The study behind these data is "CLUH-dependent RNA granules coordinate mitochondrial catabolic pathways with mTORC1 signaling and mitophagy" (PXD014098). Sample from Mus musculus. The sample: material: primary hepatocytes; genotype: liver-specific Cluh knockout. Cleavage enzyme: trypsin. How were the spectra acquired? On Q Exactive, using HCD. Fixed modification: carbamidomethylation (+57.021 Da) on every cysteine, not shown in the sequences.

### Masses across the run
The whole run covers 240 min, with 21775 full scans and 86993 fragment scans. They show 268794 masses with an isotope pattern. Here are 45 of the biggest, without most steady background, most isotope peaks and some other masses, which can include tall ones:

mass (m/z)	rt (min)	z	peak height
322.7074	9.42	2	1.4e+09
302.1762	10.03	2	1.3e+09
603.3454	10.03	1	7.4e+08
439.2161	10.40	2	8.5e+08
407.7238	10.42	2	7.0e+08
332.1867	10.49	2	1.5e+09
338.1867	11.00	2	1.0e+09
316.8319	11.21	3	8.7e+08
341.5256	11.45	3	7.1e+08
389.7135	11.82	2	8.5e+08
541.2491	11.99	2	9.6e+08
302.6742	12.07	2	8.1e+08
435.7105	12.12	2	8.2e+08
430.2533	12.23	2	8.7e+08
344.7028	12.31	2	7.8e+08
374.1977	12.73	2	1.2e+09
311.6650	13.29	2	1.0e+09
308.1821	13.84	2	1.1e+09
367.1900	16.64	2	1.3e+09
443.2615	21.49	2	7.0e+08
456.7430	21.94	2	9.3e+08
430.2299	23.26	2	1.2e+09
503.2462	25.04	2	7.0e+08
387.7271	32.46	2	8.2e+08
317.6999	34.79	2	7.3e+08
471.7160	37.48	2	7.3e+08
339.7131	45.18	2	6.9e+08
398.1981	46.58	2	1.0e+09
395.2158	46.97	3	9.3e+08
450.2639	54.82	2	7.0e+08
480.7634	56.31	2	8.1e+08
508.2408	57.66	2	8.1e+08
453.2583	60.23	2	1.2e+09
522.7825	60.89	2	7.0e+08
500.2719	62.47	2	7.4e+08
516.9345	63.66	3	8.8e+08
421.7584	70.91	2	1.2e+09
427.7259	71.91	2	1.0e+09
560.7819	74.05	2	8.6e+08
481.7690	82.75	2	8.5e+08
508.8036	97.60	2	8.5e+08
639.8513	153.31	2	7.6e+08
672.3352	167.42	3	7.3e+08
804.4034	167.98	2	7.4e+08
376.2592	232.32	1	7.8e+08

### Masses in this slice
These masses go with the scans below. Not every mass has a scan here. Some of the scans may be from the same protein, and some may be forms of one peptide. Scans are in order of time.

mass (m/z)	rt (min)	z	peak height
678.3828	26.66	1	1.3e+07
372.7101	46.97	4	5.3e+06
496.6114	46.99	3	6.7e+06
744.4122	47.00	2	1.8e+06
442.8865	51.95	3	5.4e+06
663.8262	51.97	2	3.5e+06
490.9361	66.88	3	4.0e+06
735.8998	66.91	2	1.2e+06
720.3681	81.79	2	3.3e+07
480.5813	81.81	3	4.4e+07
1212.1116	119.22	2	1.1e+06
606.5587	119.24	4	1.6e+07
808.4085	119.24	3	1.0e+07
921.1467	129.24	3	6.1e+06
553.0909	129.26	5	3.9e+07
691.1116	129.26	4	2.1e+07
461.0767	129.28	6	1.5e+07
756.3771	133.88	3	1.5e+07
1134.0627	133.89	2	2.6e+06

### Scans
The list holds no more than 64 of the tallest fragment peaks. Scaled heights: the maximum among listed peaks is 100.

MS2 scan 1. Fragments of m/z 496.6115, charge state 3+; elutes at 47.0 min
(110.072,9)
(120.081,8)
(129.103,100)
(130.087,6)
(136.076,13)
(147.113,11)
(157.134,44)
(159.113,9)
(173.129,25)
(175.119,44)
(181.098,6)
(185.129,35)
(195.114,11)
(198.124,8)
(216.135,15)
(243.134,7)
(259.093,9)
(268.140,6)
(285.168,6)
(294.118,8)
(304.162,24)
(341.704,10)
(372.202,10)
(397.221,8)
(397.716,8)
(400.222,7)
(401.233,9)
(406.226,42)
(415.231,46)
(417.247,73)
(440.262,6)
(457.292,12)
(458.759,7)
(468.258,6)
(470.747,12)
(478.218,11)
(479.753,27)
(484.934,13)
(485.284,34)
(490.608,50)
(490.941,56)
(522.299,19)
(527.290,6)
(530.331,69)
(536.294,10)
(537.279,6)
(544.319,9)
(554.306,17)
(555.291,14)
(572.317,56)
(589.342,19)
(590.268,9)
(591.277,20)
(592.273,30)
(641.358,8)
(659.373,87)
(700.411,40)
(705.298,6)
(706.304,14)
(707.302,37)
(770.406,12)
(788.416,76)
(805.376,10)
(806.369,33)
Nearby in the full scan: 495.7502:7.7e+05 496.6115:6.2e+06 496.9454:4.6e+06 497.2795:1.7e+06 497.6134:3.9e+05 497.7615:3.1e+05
Plausible peptides:
1. QRSISKEEILER (confidence 99%)
Fragment ions:
(110.072,9) = unknown
(120.081,8) = unknown
(129.103,100) = unknown
(130.087,6) = unknown
(136.076,13) = unknown
(147.113,11) = unknown
(157.134,44) = unknown
(159.113,9) = unknown
(173.129,25) = unknown
(175.119,44) = y1
(181.098,6) = unknown
(185.129,35) = unknown
(195.114,11) = unknown
(198.124,8) = internal-SK-H2O
(216.135,15) = internal-SK
(243.134,7) = internal-EI
(259.093,9) = internal-EE
(268.140,6) = b2-NH3
(285.168,6) = b2
(294.118,8) = unknown
(304.162,24) = y2
(341.704,10) = b6-H2O++
(372.202,10) = b3
(397.221,8) = unknown
(397.716,8) = unknown
(400.222,7) = y3-NH3
(401.233,9) = unknown
(406.226,42) = b7-H2O++
(415.231,46) = b7++
(417.247,73) = y3
(440.262,6) = unknown
(457.292,12) = a4
(458.759,7) = y7++
(468.258,6) = b4-NH3
(470.747,12) = b8-H2O++
(478.218,11) = unknown
(479.753,27) = b8++
(484.934,13) = unknown
(485.284,34) = b4
(490.608,50) = precursor-H2O+++
(490.941,56) = precursor-NH3+++
(522.299,19) = unknown
(527.290,6) = b9-H2O++
(530.331,69) = y4
(536.294,10) = b9++
(537.279,6) = unknown
(544.319,9) = a5
(554.306,17) = b5-H2O
(555.291,14) = b5-NH3
(572.317,56) = b5
(589.342,19) = unknown
(590.268,9) = unknown
(591.277,20) = unknown
(592.273,30) = unknown
(641.358,8) = y5-H2O
(659.373,87) = y5
(700.411,40) = b6
(705.298,6) = unknown
(706.304,14) = unknown
(707.302,37) = unknown
(770.406,12) = y6-H2O
(788.416,76) = y6
(805.376,10) = unknown
(806.369,33) = unknown

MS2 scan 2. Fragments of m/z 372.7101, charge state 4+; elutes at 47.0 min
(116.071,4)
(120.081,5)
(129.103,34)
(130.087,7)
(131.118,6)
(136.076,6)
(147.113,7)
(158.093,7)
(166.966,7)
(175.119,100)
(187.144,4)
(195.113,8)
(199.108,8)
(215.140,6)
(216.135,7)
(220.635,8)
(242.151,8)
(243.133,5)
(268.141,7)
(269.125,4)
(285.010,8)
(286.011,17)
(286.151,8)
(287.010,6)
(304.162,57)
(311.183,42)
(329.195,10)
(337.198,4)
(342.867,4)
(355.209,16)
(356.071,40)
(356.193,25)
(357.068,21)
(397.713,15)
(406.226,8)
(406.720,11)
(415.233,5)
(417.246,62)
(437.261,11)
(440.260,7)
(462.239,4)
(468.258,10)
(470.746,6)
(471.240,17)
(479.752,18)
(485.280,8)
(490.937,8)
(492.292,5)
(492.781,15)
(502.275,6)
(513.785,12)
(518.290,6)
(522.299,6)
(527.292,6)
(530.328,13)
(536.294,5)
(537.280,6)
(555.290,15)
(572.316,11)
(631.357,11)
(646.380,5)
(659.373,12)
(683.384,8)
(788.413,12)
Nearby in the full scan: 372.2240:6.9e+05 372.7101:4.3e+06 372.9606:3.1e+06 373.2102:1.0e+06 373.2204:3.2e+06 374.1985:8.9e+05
Same neutral mass as scan 1, in a different charge state and at about the same time. Shared peaks include that scan's b8++, b9++, y1, y2, y3, y4, y5 and y6.
Plausible peptides:
1. QRSISKEEILER (confidence 99%)
Fragment ions:
(116.071,4) = unknown
(120.081,5) = unknown
(129.103,34) = unknown
(130.087,7) = unknown
(131.118,6) = unknown
(136.076,6) = unknown
(147.113,7) = unknown
(158.093,7) = y1-NH3
(166.966,7) = unknown
(175.119,100) = y1
(187.144,4) = unknown
(195.113,8) = unknown
(199.108,8) = unknown
(215.140,6) = internal-EI-CO
(216.135,7) = internal-SK
(220.635,8) = unknown
(242.151,8) = unknown
(243.133,5) = internal-EI
(268.141,7) = b2-NH3
(269.125,4) = unknown
(285.010,8) = unknown
(286.011,17) = unknown
(286.151,8) = y2-H2O
(287.010,6) = unknown
(304.162,57) = y2
(311.183,42) = unknown
(329.195,10) = unknown
(337.198,4) = unknown
(342.867,4) = unknown
(355.209,16) = unknown
(356.071,40) = unknown
(356.193,25) = unknown
(357.068,21) = unknown
(397.713,15) = unknown
(406.226,8) = b7-H2O++
(406.720,11) = b7-NH3++
(415.233,5) = b7++
(417.246,62) = y3
(437.261,11) = unknown
(440.260,7) = unknown
(462.239,4) = unknown
(468.258,10) = b4-NH3
(470.746,6) = b8-H2O++
(471.240,17) = b8-NH3++
(479.752,18) = b8++
(485.280,8) = b4
(490.937,8) = unknown
(492.292,5) = unknown
(492.781,15) = unknown
(502.275,6) = y8++
(513.785,12) = unknown
(518.290,6) = unknown
(522.299,6) = unknown
(527.292,6) = b9-H2O++
(530.328,13) = y4
(536.294,5) = b9++
(537.280,6) = unknown
(555.290,15) = b5-NH3
(572.316,11) = b5
(631.357,11) = unknown
(646.380,5) = unknown
(659.373,12) = y5
(683.384,8) = b6-NH3
(788.413,12) = y6

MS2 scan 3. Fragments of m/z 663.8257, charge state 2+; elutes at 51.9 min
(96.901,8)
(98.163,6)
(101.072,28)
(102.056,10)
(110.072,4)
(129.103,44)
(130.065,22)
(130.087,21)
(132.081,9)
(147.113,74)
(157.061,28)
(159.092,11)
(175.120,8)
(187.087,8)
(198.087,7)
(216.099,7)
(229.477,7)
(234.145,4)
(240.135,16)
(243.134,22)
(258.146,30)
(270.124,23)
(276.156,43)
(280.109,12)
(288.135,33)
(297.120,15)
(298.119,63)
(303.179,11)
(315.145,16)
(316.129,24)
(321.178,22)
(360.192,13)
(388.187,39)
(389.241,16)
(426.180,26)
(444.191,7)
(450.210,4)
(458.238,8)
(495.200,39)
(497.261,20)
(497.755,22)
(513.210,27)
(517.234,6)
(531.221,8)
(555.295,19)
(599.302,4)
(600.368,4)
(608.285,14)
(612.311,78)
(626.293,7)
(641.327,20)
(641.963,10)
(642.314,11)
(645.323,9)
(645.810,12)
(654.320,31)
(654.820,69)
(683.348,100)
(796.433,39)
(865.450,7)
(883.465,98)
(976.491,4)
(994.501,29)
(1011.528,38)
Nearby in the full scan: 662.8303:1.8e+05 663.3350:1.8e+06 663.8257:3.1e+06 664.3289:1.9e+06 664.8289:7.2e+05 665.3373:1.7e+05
Plausible peptides:
1. EWQSLAGPHSSK (confidence 99%)
Fragment ions:
(96.901,8) = unknown
(98.163,6) = unknown
(101.072,28) = immonium Q
(102.056,10) = a1
(110.072,4) = immonium H
(129.103,44) = y1-H2O
(130.065,22) = unknown
(130.087,21) = y1-NH3
(132.081,9) = unknown
(147.113,74) = y1
(157.061,28) = unknown
(159.092,11) = immonium W
(175.120,8) = unknown
(187.087,8) = unknown
(198.087,7) = internal-QS-H2O
(216.099,7) = internal-QS
(229.477,7) = unknown
(234.145,4) = y2
(240.135,16) = unknown
(243.134,22) = unknown
(258.146,30) = unknown
(270.124,23) = unknown
(276.156,43) = unknown
(280.109,12) = unknown
(288.135,33) = a2
(297.120,15) = unknown
(298.119,63) = b2-H2O
(303.179,11) = unknown
(315.145,16) = internal-WQ
(316.129,24) = b2
(321.178,22) = y3
(360.192,13) = unknown
(388.187,39) = unknown
(389.241,16) = unknown
(426.180,26) = b3-H2O
(444.191,7) = b3
(450.210,4) = unknown
(458.238,8) = y4
(495.200,39) = unknown
(497.261,20) = y10-H2O++
(497.755,22) = y10-NH3++
(513.210,27) = b4-H2O
(517.234,6) = unknown
(531.221,8) = b4
(555.295,19) = y5
(599.302,4) = y11++
(600.368,4) = unknown
(608.285,14) = unknown
(612.311,78) = y6
(626.293,7) = b5-H2O
(641.327,20) = unknown
(641.963,10) = unknown
(642.314,11) = unknown
(645.323,9) = unknown
(645.810,12) = unknown
(654.320,31) = unknown
(654.820,69) = precursor-H2O++
(683.348,100) = y7
(796.433,39) = y8
(865.450,7) = y9-H2O
(883.465,98) = y9
(976.491,4) = unknown
(994.501,29) = y10-NH3
(1011.528,38) = y10

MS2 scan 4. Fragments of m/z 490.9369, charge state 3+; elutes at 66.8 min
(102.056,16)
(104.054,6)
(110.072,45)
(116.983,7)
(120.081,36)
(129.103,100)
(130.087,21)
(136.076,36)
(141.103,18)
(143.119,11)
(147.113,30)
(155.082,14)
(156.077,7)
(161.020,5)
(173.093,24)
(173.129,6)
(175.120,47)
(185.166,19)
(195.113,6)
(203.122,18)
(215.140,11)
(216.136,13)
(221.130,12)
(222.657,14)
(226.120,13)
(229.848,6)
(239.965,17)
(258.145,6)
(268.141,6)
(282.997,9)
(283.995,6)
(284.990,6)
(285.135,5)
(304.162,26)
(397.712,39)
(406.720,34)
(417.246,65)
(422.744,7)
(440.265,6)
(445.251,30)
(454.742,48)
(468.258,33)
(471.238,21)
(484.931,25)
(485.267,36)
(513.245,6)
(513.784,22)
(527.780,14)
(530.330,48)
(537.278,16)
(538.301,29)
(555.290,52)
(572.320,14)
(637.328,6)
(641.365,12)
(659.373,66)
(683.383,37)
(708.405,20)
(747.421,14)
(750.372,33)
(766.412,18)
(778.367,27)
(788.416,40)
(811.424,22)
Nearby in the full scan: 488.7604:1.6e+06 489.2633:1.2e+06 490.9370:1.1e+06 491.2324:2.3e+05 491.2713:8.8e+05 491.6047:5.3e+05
Against scan 2, the neutral mass is about 17.02 Da lighter. Shared peaks include scan 2's y1, y2, y3, y4, y5 and y6. Shifted by that mass, divided by the ion's charge: scan 2's b4 to 468.26, b5 to 555.29, b7++ to 406.72, b8++ to 471.24, b9++ to 527.78.
Plausible peptides:
1. [Gln->pyro-Glu]-QRSISKEEILER (confidence 99%)
Fragment ions:
(102.056,16) = immonium E
(104.054,6) = unknown
(110.072,45) = unknown
(116.983,7) = unknown
(120.081,36) = unknown
(129.103,100) = unknown
(130.087,21) = unknown
(136.076,36) = unknown
(141.103,18) = unknown
(143.119,11) = unknown
(147.113,30) = unknown
(155.082,14) = unknown
(156.077,7) = unknown
(161.020,5) = unknown
(173.093,24) = unknown
(173.129,6) = unknown
(175.120,47) = y1
(185.166,19) = unknown
(195.113,6) = unknown
(203.122,18) = unknown
(215.140,11) = unknown
(216.136,13) = internal-SK
(221.130,12) = unknown
(222.657,14) = unknown
(226.120,13) = b4-NH3++
(229.848,6) = unknown
(239.965,17) = unknown
(258.145,6) = internal-KE
(268.141,6) = b2
(282.997,9) = unknown
(283.995,6) = unknown
(284.990,6) = unknown
(285.135,5) = unknown
(304.162,26) = y2
(397.712,39) = b7-H2O++
(406.720,34) = b7++
(417.246,65) = y3
(422.744,7) = unknown
(440.265,6) = a4
(445.251,30) = unknown
(454.742,48) = unknown
(468.258,33) = b4
(471.238,21) = b8++
(484.931,25) = precursor-H2O+++
(485.267,36) = precursor-H2O+++ 13C
(513.245,6) = unknown
(513.784,22) = unknown
(527.780,14) = b9++
(530.330,48) = y4
(537.278,16) = b5-H2O
(538.301,29) = unknown
(555.290,52) = b5
(572.320,14) = unknown
(637.328,6) = unknown
(641.365,12) = y5-H2O
(659.373,66) = y5
(683.383,37) = b6
(708.405,20) = unknown
(747.421,14) = unknown
(750.372,33) = unknown
(766.412,18) = unknown
(778.367,27) = unknown
(788.416,40) = y6
(811.424,22) = unknown

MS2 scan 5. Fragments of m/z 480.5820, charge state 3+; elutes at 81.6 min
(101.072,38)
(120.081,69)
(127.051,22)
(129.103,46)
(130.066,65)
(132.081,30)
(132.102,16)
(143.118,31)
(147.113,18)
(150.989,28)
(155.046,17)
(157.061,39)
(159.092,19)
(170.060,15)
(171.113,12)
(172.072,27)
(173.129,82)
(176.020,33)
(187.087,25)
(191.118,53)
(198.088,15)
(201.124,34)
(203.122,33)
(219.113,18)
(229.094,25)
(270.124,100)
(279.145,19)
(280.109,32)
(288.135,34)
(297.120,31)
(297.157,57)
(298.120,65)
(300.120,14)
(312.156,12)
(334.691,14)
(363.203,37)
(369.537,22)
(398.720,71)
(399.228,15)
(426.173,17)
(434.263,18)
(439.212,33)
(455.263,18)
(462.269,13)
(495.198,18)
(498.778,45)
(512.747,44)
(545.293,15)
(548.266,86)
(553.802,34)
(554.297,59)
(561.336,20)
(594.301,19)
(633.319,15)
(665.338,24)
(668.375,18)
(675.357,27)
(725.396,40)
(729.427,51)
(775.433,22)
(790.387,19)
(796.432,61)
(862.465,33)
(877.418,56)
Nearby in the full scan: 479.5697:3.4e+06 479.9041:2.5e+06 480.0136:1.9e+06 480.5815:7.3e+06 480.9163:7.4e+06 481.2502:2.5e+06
Against scan 3, this peptide measures about 113.09 Da heavier. Moved by the same mass: scan 3's y3 to 434.26 (y4 here), y5 to 668.38 (y6 here), y6 to 725.40 (y7 here), y7 to 796.43 (y8 here).
Plausible peptides:
1. EWQSLAGPHSSKL (confidence 99%)
Fragment ions:
(101.072,38) = immonium Q
(120.081,69) = unknown
(127.051,22) = unknown
(129.103,46) = unknown
(130.066,65) = unknown
(132.081,30) = unknown
(132.102,16) = y1
(143.118,31) = unknown
(147.113,18) = unknown
(150.989,28) = unknown
(155.046,17) = unknown
(157.061,39) = unknown
(159.092,19) = immonium W
(170.060,15) = unknown
(171.113,12) = unknown
(172.072,27) = unknown
(173.129,82) = unknown
(176.020,33) = unknown
(187.087,25) = unknown
(191.118,53) = unknown
(198.088,15) = unknown
(201.124,34) = unknown
(203.122,33) = unknown
(219.113,18) = unknown
(229.094,25) = unknown
(270.124,100) = unknown
(279.145,19) = unknown
(280.109,32) = unknown
(288.135,34) = a2
(297.120,31) = unknown
(297.157,57) = unknown
(298.120,65) = b2-H2O
(300.120,14) = unknown
(312.156,12) = unknown
(334.691,14) = y6++
(363.203,37) = y7++
(369.537,22) = unknown
(398.720,71) = y8++
(399.228,15) = unknown
(426.173,17) = unknown
(434.263,18) = y4
(439.212,33) = unknown
(455.263,18) = y9++
(462.269,13) = unknown
(495.198,18) = unknown
(498.778,45) = y10++
(512.747,44) = unknown
(545.293,15) = unknown
(548.266,86) = unknown
(553.802,34) = y11-H2O++
(554.297,59) = y5-NH3
(561.336,20) = unknown
(594.301,19) = unknown
(633.319,15) = unknown
(665.338,24) = unknown
(668.375,18) = y6
(675.357,27) = unknown
(725.396,40) = y7
(729.427,51) = unknown
(775.433,22) = unknown
(790.387,19) = unknown
(796.432,61) = y8
(862.465,33) = unknown
(877.418,56) = unknown

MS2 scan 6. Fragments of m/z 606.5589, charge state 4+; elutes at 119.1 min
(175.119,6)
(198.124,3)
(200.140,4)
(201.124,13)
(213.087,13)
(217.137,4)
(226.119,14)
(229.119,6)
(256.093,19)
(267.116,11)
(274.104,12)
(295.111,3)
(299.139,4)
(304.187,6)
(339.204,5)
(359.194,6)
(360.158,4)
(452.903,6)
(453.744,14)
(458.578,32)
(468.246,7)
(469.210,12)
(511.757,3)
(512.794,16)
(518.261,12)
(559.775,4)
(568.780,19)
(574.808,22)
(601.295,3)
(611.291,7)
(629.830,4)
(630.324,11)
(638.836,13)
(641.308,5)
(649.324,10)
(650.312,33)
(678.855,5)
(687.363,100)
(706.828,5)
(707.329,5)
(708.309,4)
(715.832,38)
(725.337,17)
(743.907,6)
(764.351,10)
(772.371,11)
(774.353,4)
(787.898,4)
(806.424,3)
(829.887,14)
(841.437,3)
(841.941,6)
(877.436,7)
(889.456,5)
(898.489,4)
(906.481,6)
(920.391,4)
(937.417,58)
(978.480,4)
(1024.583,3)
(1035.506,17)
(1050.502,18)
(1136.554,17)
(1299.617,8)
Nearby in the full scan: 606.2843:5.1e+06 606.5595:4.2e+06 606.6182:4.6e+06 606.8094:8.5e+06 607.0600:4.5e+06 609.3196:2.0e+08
Plausible peptides:
1. YYRQNPDIPQLEPSDYLRR (confidence 99%)
Fragment ions:
(175.119,6) = y1
(198.124,3) = internal-PQ-CO
(200.140,4) = unknown
(201.124,13) = internal-DI-CO
(213.087,13) = internal-PD
(217.137,4) = unknown
(226.119,14) = internal-PQ
(229.119,6) = internal-DI
(256.093,19) = unknown
(267.116,11) = unknown
(274.104,12) = unknown
(295.111,3) = unknown
(299.139,4) = a2
(304.187,6) = y4++
(339.204,5) = internal-IPQ
(359.194,6) = unknown
(360.158,4) = unknown
(452.903,6) = unknown
(453.744,14) = y7++
(458.578,32) = y11+++
(468.246,7) = internal-PQLE
(469.210,12) = b7++
(511.757,3) = unknown
(512.794,16) = unknown
(518.261,12) = y8++
(559.775,4) = unknown
(568.780,19) = unknown
(574.808,22) = y9++
(601.295,3) = unknown
(611.291,7) = b4
(629.830,4) = y10-H2O++
(630.324,11) = y10-NH3++
(638.836,13) = y10++
(641.308,5) = unknown
(649.324,10) = unknown
(650.312,33) = unknown
(678.855,5) = y11-NH3++
(687.363,100) = y11++
(706.828,5) = unknown
(707.329,5) = b5-H2O
(708.309,4) = b5-NH3
(715.832,38) = unknown
(725.337,17) = b5
(743.907,6) = y12++
(764.351,10) = unknown
(772.371,11) = unknown
(774.353,4) = unknown
(787.898,4) = unknown
(806.424,3) = unknown
(829.887,14) = unknown
(841.437,3) = y14-NH3++
(841.941,6) = y14-NH3++ 13C
(877.436,7) = unknown
(889.456,5) = y7-NH3
(898.489,4) = unknown
(906.481,6) = y7
(920.391,4) = b7-NH3
(937.417,58) = b7
(978.480,4) = unknown
(1024.583,3) = unknown
(1035.506,17) = unknown
(1050.502,18) = b8
(1136.554,17) = unknown
(1299.617,8) = unknown
Likely also present: GTDIMYTGTLDCWRK, charge 3, m/z 606.28; its peaks: b3 274.10, y4 649.32, y5 764.35, y6 877.44, y7 978.48, y8 1035.51, y9 1136.55, y10 1299.62

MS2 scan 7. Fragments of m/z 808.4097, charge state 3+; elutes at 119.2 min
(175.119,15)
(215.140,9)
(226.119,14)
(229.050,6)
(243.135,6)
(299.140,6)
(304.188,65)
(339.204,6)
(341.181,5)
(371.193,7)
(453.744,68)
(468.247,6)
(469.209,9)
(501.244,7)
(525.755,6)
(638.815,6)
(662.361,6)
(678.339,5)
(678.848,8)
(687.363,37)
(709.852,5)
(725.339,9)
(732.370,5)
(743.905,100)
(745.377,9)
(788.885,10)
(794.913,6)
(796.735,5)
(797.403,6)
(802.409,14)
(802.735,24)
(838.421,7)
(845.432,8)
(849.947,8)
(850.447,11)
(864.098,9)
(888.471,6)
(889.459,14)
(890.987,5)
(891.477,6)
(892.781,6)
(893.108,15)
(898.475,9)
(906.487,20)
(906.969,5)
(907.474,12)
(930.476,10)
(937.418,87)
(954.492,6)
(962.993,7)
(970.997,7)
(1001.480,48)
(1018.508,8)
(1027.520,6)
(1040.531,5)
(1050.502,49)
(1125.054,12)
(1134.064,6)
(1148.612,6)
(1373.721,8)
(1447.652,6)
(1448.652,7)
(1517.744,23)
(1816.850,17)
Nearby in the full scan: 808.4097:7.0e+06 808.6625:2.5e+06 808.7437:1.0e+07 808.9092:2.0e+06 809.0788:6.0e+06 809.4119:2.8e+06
The same neutral mass as scan 6, in a different charge state and at about the same time. Shared peaks include that scan's b7++, b8, y1, y4++, y7, y7++, y11++ and y12++.
Plausible peptides:
1. YYRQNPDIPQLEPSDYLRR (confidence 99%)
Fragment ions:
(175.119,15) = y1
(215.140,9) = internal-LE-CO
(226.119,14) = internal-PQ
(229.050,6) = unknown
(243.135,6) = internal-LE
(299.140,6) = a2
(304.188,65) = y4++
(339.204,6) = internal-IPQ
(341.181,5) = unknown
(371.193,7) = internal-QLE
(453.744,68) = y7++
(468.247,6) = internal-PQLE
(469.209,9) = b7++
(501.244,7) = unknown
(525.755,6) = b8++
(638.815,6) = unknown
(662.361,6) = unknown
(678.339,5) = unknown
(678.848,8) = y11-NH3++
(687.363,37) = y11++
(709.852,5) = unknown
(725.339,9) = b5
(732.370,5) = internal-PSDYLR
(743.905,100) = y12++
(745.377,9) = unknown
(788.885,10) = unknown
(794.913,6) = unknown
(796.735,5) = unknown
(797.403,6) = unknown
(802.409,14) = precursor-H2O+++
(802.735,24) = precursor-NH3+++
(838.421,7) = unknown
(845.432,8) = unknown
(849.947,8) = y14++
(850.447,11) = y14++ 13C
(864.098,9) = unknown
(888.471,6) = y7-H2O
(889.459,14) = y7-NH3
(890.987,5) = unknown
(891.477,6) = unknown
(892.781,6) = unknown
(893.108,15) = unknown
(898.475,9) = unknown
(906.487,20) = y7
(906.969,5) = y15++
(907.474,12) = unknown
(930.476,10) = unknown
(937.418,87) = b7
(954.492,6) = unknown
(962.993,7) = unknown
(970.997,7) = y16++
(1001.480,48) = unknown
(1018.508,8) = unknown
(1027.520,6) = unknown
(1040.531,5) = y17-NH3++
(1050.502,49) = b8
(1125.054,12) = b18++
(1134.064,6) = unknown
(1148.612,6) = y9
(1373.721,8) = y11
(1447.652,6) = unknown
(1448.652,7) = unknown
(1517.744,23) = b12
(1816.850,17) = b15

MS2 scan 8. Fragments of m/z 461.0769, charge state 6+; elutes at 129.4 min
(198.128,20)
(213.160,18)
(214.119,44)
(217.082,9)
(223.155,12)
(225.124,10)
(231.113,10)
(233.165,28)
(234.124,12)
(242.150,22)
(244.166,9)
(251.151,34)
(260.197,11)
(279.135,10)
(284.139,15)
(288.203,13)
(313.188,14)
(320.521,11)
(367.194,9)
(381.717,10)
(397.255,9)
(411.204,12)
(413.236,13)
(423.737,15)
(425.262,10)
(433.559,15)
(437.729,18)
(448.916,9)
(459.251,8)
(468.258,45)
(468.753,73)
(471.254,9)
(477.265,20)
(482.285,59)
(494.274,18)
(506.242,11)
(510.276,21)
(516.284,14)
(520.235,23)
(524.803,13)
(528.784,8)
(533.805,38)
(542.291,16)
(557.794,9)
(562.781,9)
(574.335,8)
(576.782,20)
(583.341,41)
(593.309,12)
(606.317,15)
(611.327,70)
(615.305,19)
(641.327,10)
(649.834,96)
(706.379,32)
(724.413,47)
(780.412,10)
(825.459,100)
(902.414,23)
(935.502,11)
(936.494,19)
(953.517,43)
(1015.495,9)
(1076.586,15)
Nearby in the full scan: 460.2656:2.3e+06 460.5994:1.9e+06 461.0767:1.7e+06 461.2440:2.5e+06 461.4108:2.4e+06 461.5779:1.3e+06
Plausible peptides:
1. IHKPDPWLSEFLSQYRETHHIK (confidence 90%)
Fragment ions:
(198.128,20) = unknown
(213.160,18) = unknown
(214.119,44) = unknown
(217.082,9) = unknown
(223.155,12) = a2
(225.124,10) = unknown
(231.113,10) = unknown
(233.165,28) = unknown
(234.124,12) = unknown
(242.150,22) = unknown
(244.166,9) = unknown
(251.151,34) = b2
(260.197,11) = y2
(279.135,10) = unknown
(284.139,15) = unknown
(288.203,13) = unknown
(313.188,14) = unknown
(320.521,11) = unknown
(367.194,9) = unknown
(381.717,10) = unknown
(397.255,9) = y3
(411.204,12) = unknown
(413.236,13) = unknown
(423.737,15) = unknown
(425.262,10) = unknown
(433.559,15) = y10+++
(437.729,18) = b7++
(448.916,9) = unknown
(459.251,8) = unknown
(468.258,45) = unknown
(468.753,73) = unknown
(471.254,9) = y11+++
(477.265,20) = unknown
(482.285,59) = unknown
(494.274,18) = b8++
(506.242,11) = unknown
(510.276,21) = unknown
(516.284,14) = unknown
(520.235,23) = unknown
(524.803,13) = unknown
(528.784,8) = b9-H2O++
(533.805,38) = unknown
(542.291,16) = y8++
(557.794,9) = unknown
(562.781,9) = unknown
(574.335,8) = unknown
(576.782,20) = unknown
(583.341,41) = unknown
(593.309,12) = b10-H2O++
(606.317,15) = y9++
(611.327,70) = unknown
(615.305,19) = unknown
(641.327,10) = y10-NH3++
(649.834,96) = y10++
(706.379,32) = y11++
(724.413,47) = unknown
(780.412,10) = unknown
(825.459,100) = unknown
(902.414,23) = unknown
(935.502,11) = unknown
(936.494,19) = unknown
(953.517,43) = unknown
(1015.495,9) = unknown
(1076.586,15) = unknown
Likely also present: NVVLQTLEGHLR, charge 3, m/z 460.27; its peaks: b2 214.12, y2 288.20, b3 313.19, y3 425.26, y4 482.29, y5 611.33, y6 724.41, y7 825.46, y8 953.52

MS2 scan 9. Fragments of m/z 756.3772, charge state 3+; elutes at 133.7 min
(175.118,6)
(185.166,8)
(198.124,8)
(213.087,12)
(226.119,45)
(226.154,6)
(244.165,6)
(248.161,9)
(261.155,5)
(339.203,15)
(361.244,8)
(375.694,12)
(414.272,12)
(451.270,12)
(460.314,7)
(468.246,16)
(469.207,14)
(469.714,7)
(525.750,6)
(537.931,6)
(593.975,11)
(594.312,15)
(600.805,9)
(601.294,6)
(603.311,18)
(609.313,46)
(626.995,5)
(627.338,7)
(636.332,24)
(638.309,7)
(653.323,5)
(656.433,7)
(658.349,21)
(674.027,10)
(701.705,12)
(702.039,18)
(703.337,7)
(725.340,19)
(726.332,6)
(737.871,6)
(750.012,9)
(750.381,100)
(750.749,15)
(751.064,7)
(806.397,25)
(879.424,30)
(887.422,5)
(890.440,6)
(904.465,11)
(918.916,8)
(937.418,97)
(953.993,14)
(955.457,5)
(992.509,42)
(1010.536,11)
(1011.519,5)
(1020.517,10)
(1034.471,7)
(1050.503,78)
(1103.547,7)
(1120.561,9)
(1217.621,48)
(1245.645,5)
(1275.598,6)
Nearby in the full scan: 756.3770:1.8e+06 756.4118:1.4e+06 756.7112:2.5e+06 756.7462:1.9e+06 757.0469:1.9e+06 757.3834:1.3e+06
Against scan 6, the neutral mass is about 156.10 Da lighter. Shared peaks include scan 6's b5, b7, b7++, b8 and y1. Moved by the same mass, divided by the ion's charge: that scan's y7 to 750.38 (y6 here), y7++ to 375.69 (y6++ here), y11++ to 609.31 (y10++ here).
Plausible peptides:
1. YYRQNPDIPQLEPSDYLR (confidence 99%)
Fragment ions:
(175.118,6) = y1
(185.166,8) = unknown
(198.124,8) = internal-PQ-CO
(213.087,12) = internal-PD
(226.119,45) = internal-PQ
(226.154,6) = unknown
(244.165,6) = unknown
(248.161,9) = unknown
(261.155,5) = unknown
(339.203,15) = internal-IPQ
(361.244,8) = unknown
(375.694,12) = y6++
(414.272,12) = unknown
(451.270,12) = y3
(460.314,7) = unknown
(468.246,16) = internal-PQLE
(469.207,14) = b7++
(469.714,7) = unknown
(525.750,6) = b8++
(537.931,6) = unknown
(593.975,11) = unknown
(594.312,15) = unknown
(600.805,9) = y10-NH3++
(601.294,6) = unknown
(603.311,18) = unknown
(609.313,46) = y10++
(626.995,5) = unknown
(627.338,7) = unknown
(636.332,24) = unknown
(638.309,7) = b10++
(653.323,5) = y5
(656.433,7) = unknown
(658.349,21) = unknown
(674.027,10) = unknown
(701.705,12) = unknown
(702.039,18) = unknown
(703.337,7) = unknown
(725.340,19) = b5
(726.332,6) = unknown
(737.871,6) = unknown
(750.012,9) = unknown
(750.381,100) = y6
(750.749,15) = unknown
(751.064,7) = unknown
(806.397,25) = unknown
(879.424,30) = y7
(887.422,5) = unknown
(890.440,6) = unknown
(904.465,11) = unknown
(918.916,8) = unknown
(937.418,97) = b7
(953.993,14) = unknown
(955.457,5) = unknown
(992.509,42) = y8
(1010.536,11) = unknown
(1011.519,5) = unknown
(1020.517,10) = unknown
(1034.471,7) = unknown
(1050.503,78) = b8
(1103.547,7) = y9-NH3
(1120.561,9) = y9
(1217.621,48) = y10
(1245.645,5) = unknown
(1275.598,6) = b10

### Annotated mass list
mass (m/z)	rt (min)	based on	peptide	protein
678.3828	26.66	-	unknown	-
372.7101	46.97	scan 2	QRSISKEEILER	Ehhadh
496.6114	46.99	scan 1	QRSISKEEILER	Ehhadh
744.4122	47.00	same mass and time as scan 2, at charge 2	QRSISKEEILER	Ehhadh
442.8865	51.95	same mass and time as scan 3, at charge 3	EWQSLAGPHSSK	Ehhadh
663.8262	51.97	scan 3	EWQSLAGPHSSK	Ehhadh
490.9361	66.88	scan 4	[Gln->pyro-Glu]-QRSISKEEILER	Ehhadh
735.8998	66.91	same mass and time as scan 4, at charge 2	[Gln->pyro-Glu]-QRSISKEEILER	Ehhadh
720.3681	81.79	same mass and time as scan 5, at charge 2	EWQSLAGPHSSKL	Ehhadh
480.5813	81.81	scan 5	EWQSLAGPHSSKL	Ehhadh
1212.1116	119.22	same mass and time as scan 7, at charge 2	YYRQNPDIPQLEPSDYLRR	Ehhadh
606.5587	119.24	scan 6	YYRQNPDIPQLEPSDYLRR	Ehhadh
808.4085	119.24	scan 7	YYRQNPDIPQLEPSDYLRR	Ehhadh
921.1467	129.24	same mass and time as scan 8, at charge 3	IHKPDPWLSEFLSQYRETHHIK	Ehhadh
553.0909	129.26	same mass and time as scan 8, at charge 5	IHKPDPWLSEFLSQYRETHHIK	Ehhadh
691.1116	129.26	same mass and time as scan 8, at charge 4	IHKPDPWLSEFLSQYRETHHIK	Ehhadh
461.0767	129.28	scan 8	IHKPDPWLSEFLSQYRETHHIK	Ehhadh
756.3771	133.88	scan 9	YYRQNPDIPQLEPSDYLR	Ehhadh
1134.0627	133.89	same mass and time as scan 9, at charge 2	YYRQNPDIPQLEPSDYLR	Ehhadh

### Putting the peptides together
- Scans 1, 2, 3, 4, 5, 6, 7, 8 and 9: 6 peptides of Peroxisomal bifunctional enzyme (Ehhadh, Q9DBM2). These scans cover residues 584-617, 677-695 and 706-718 of its 718 residues.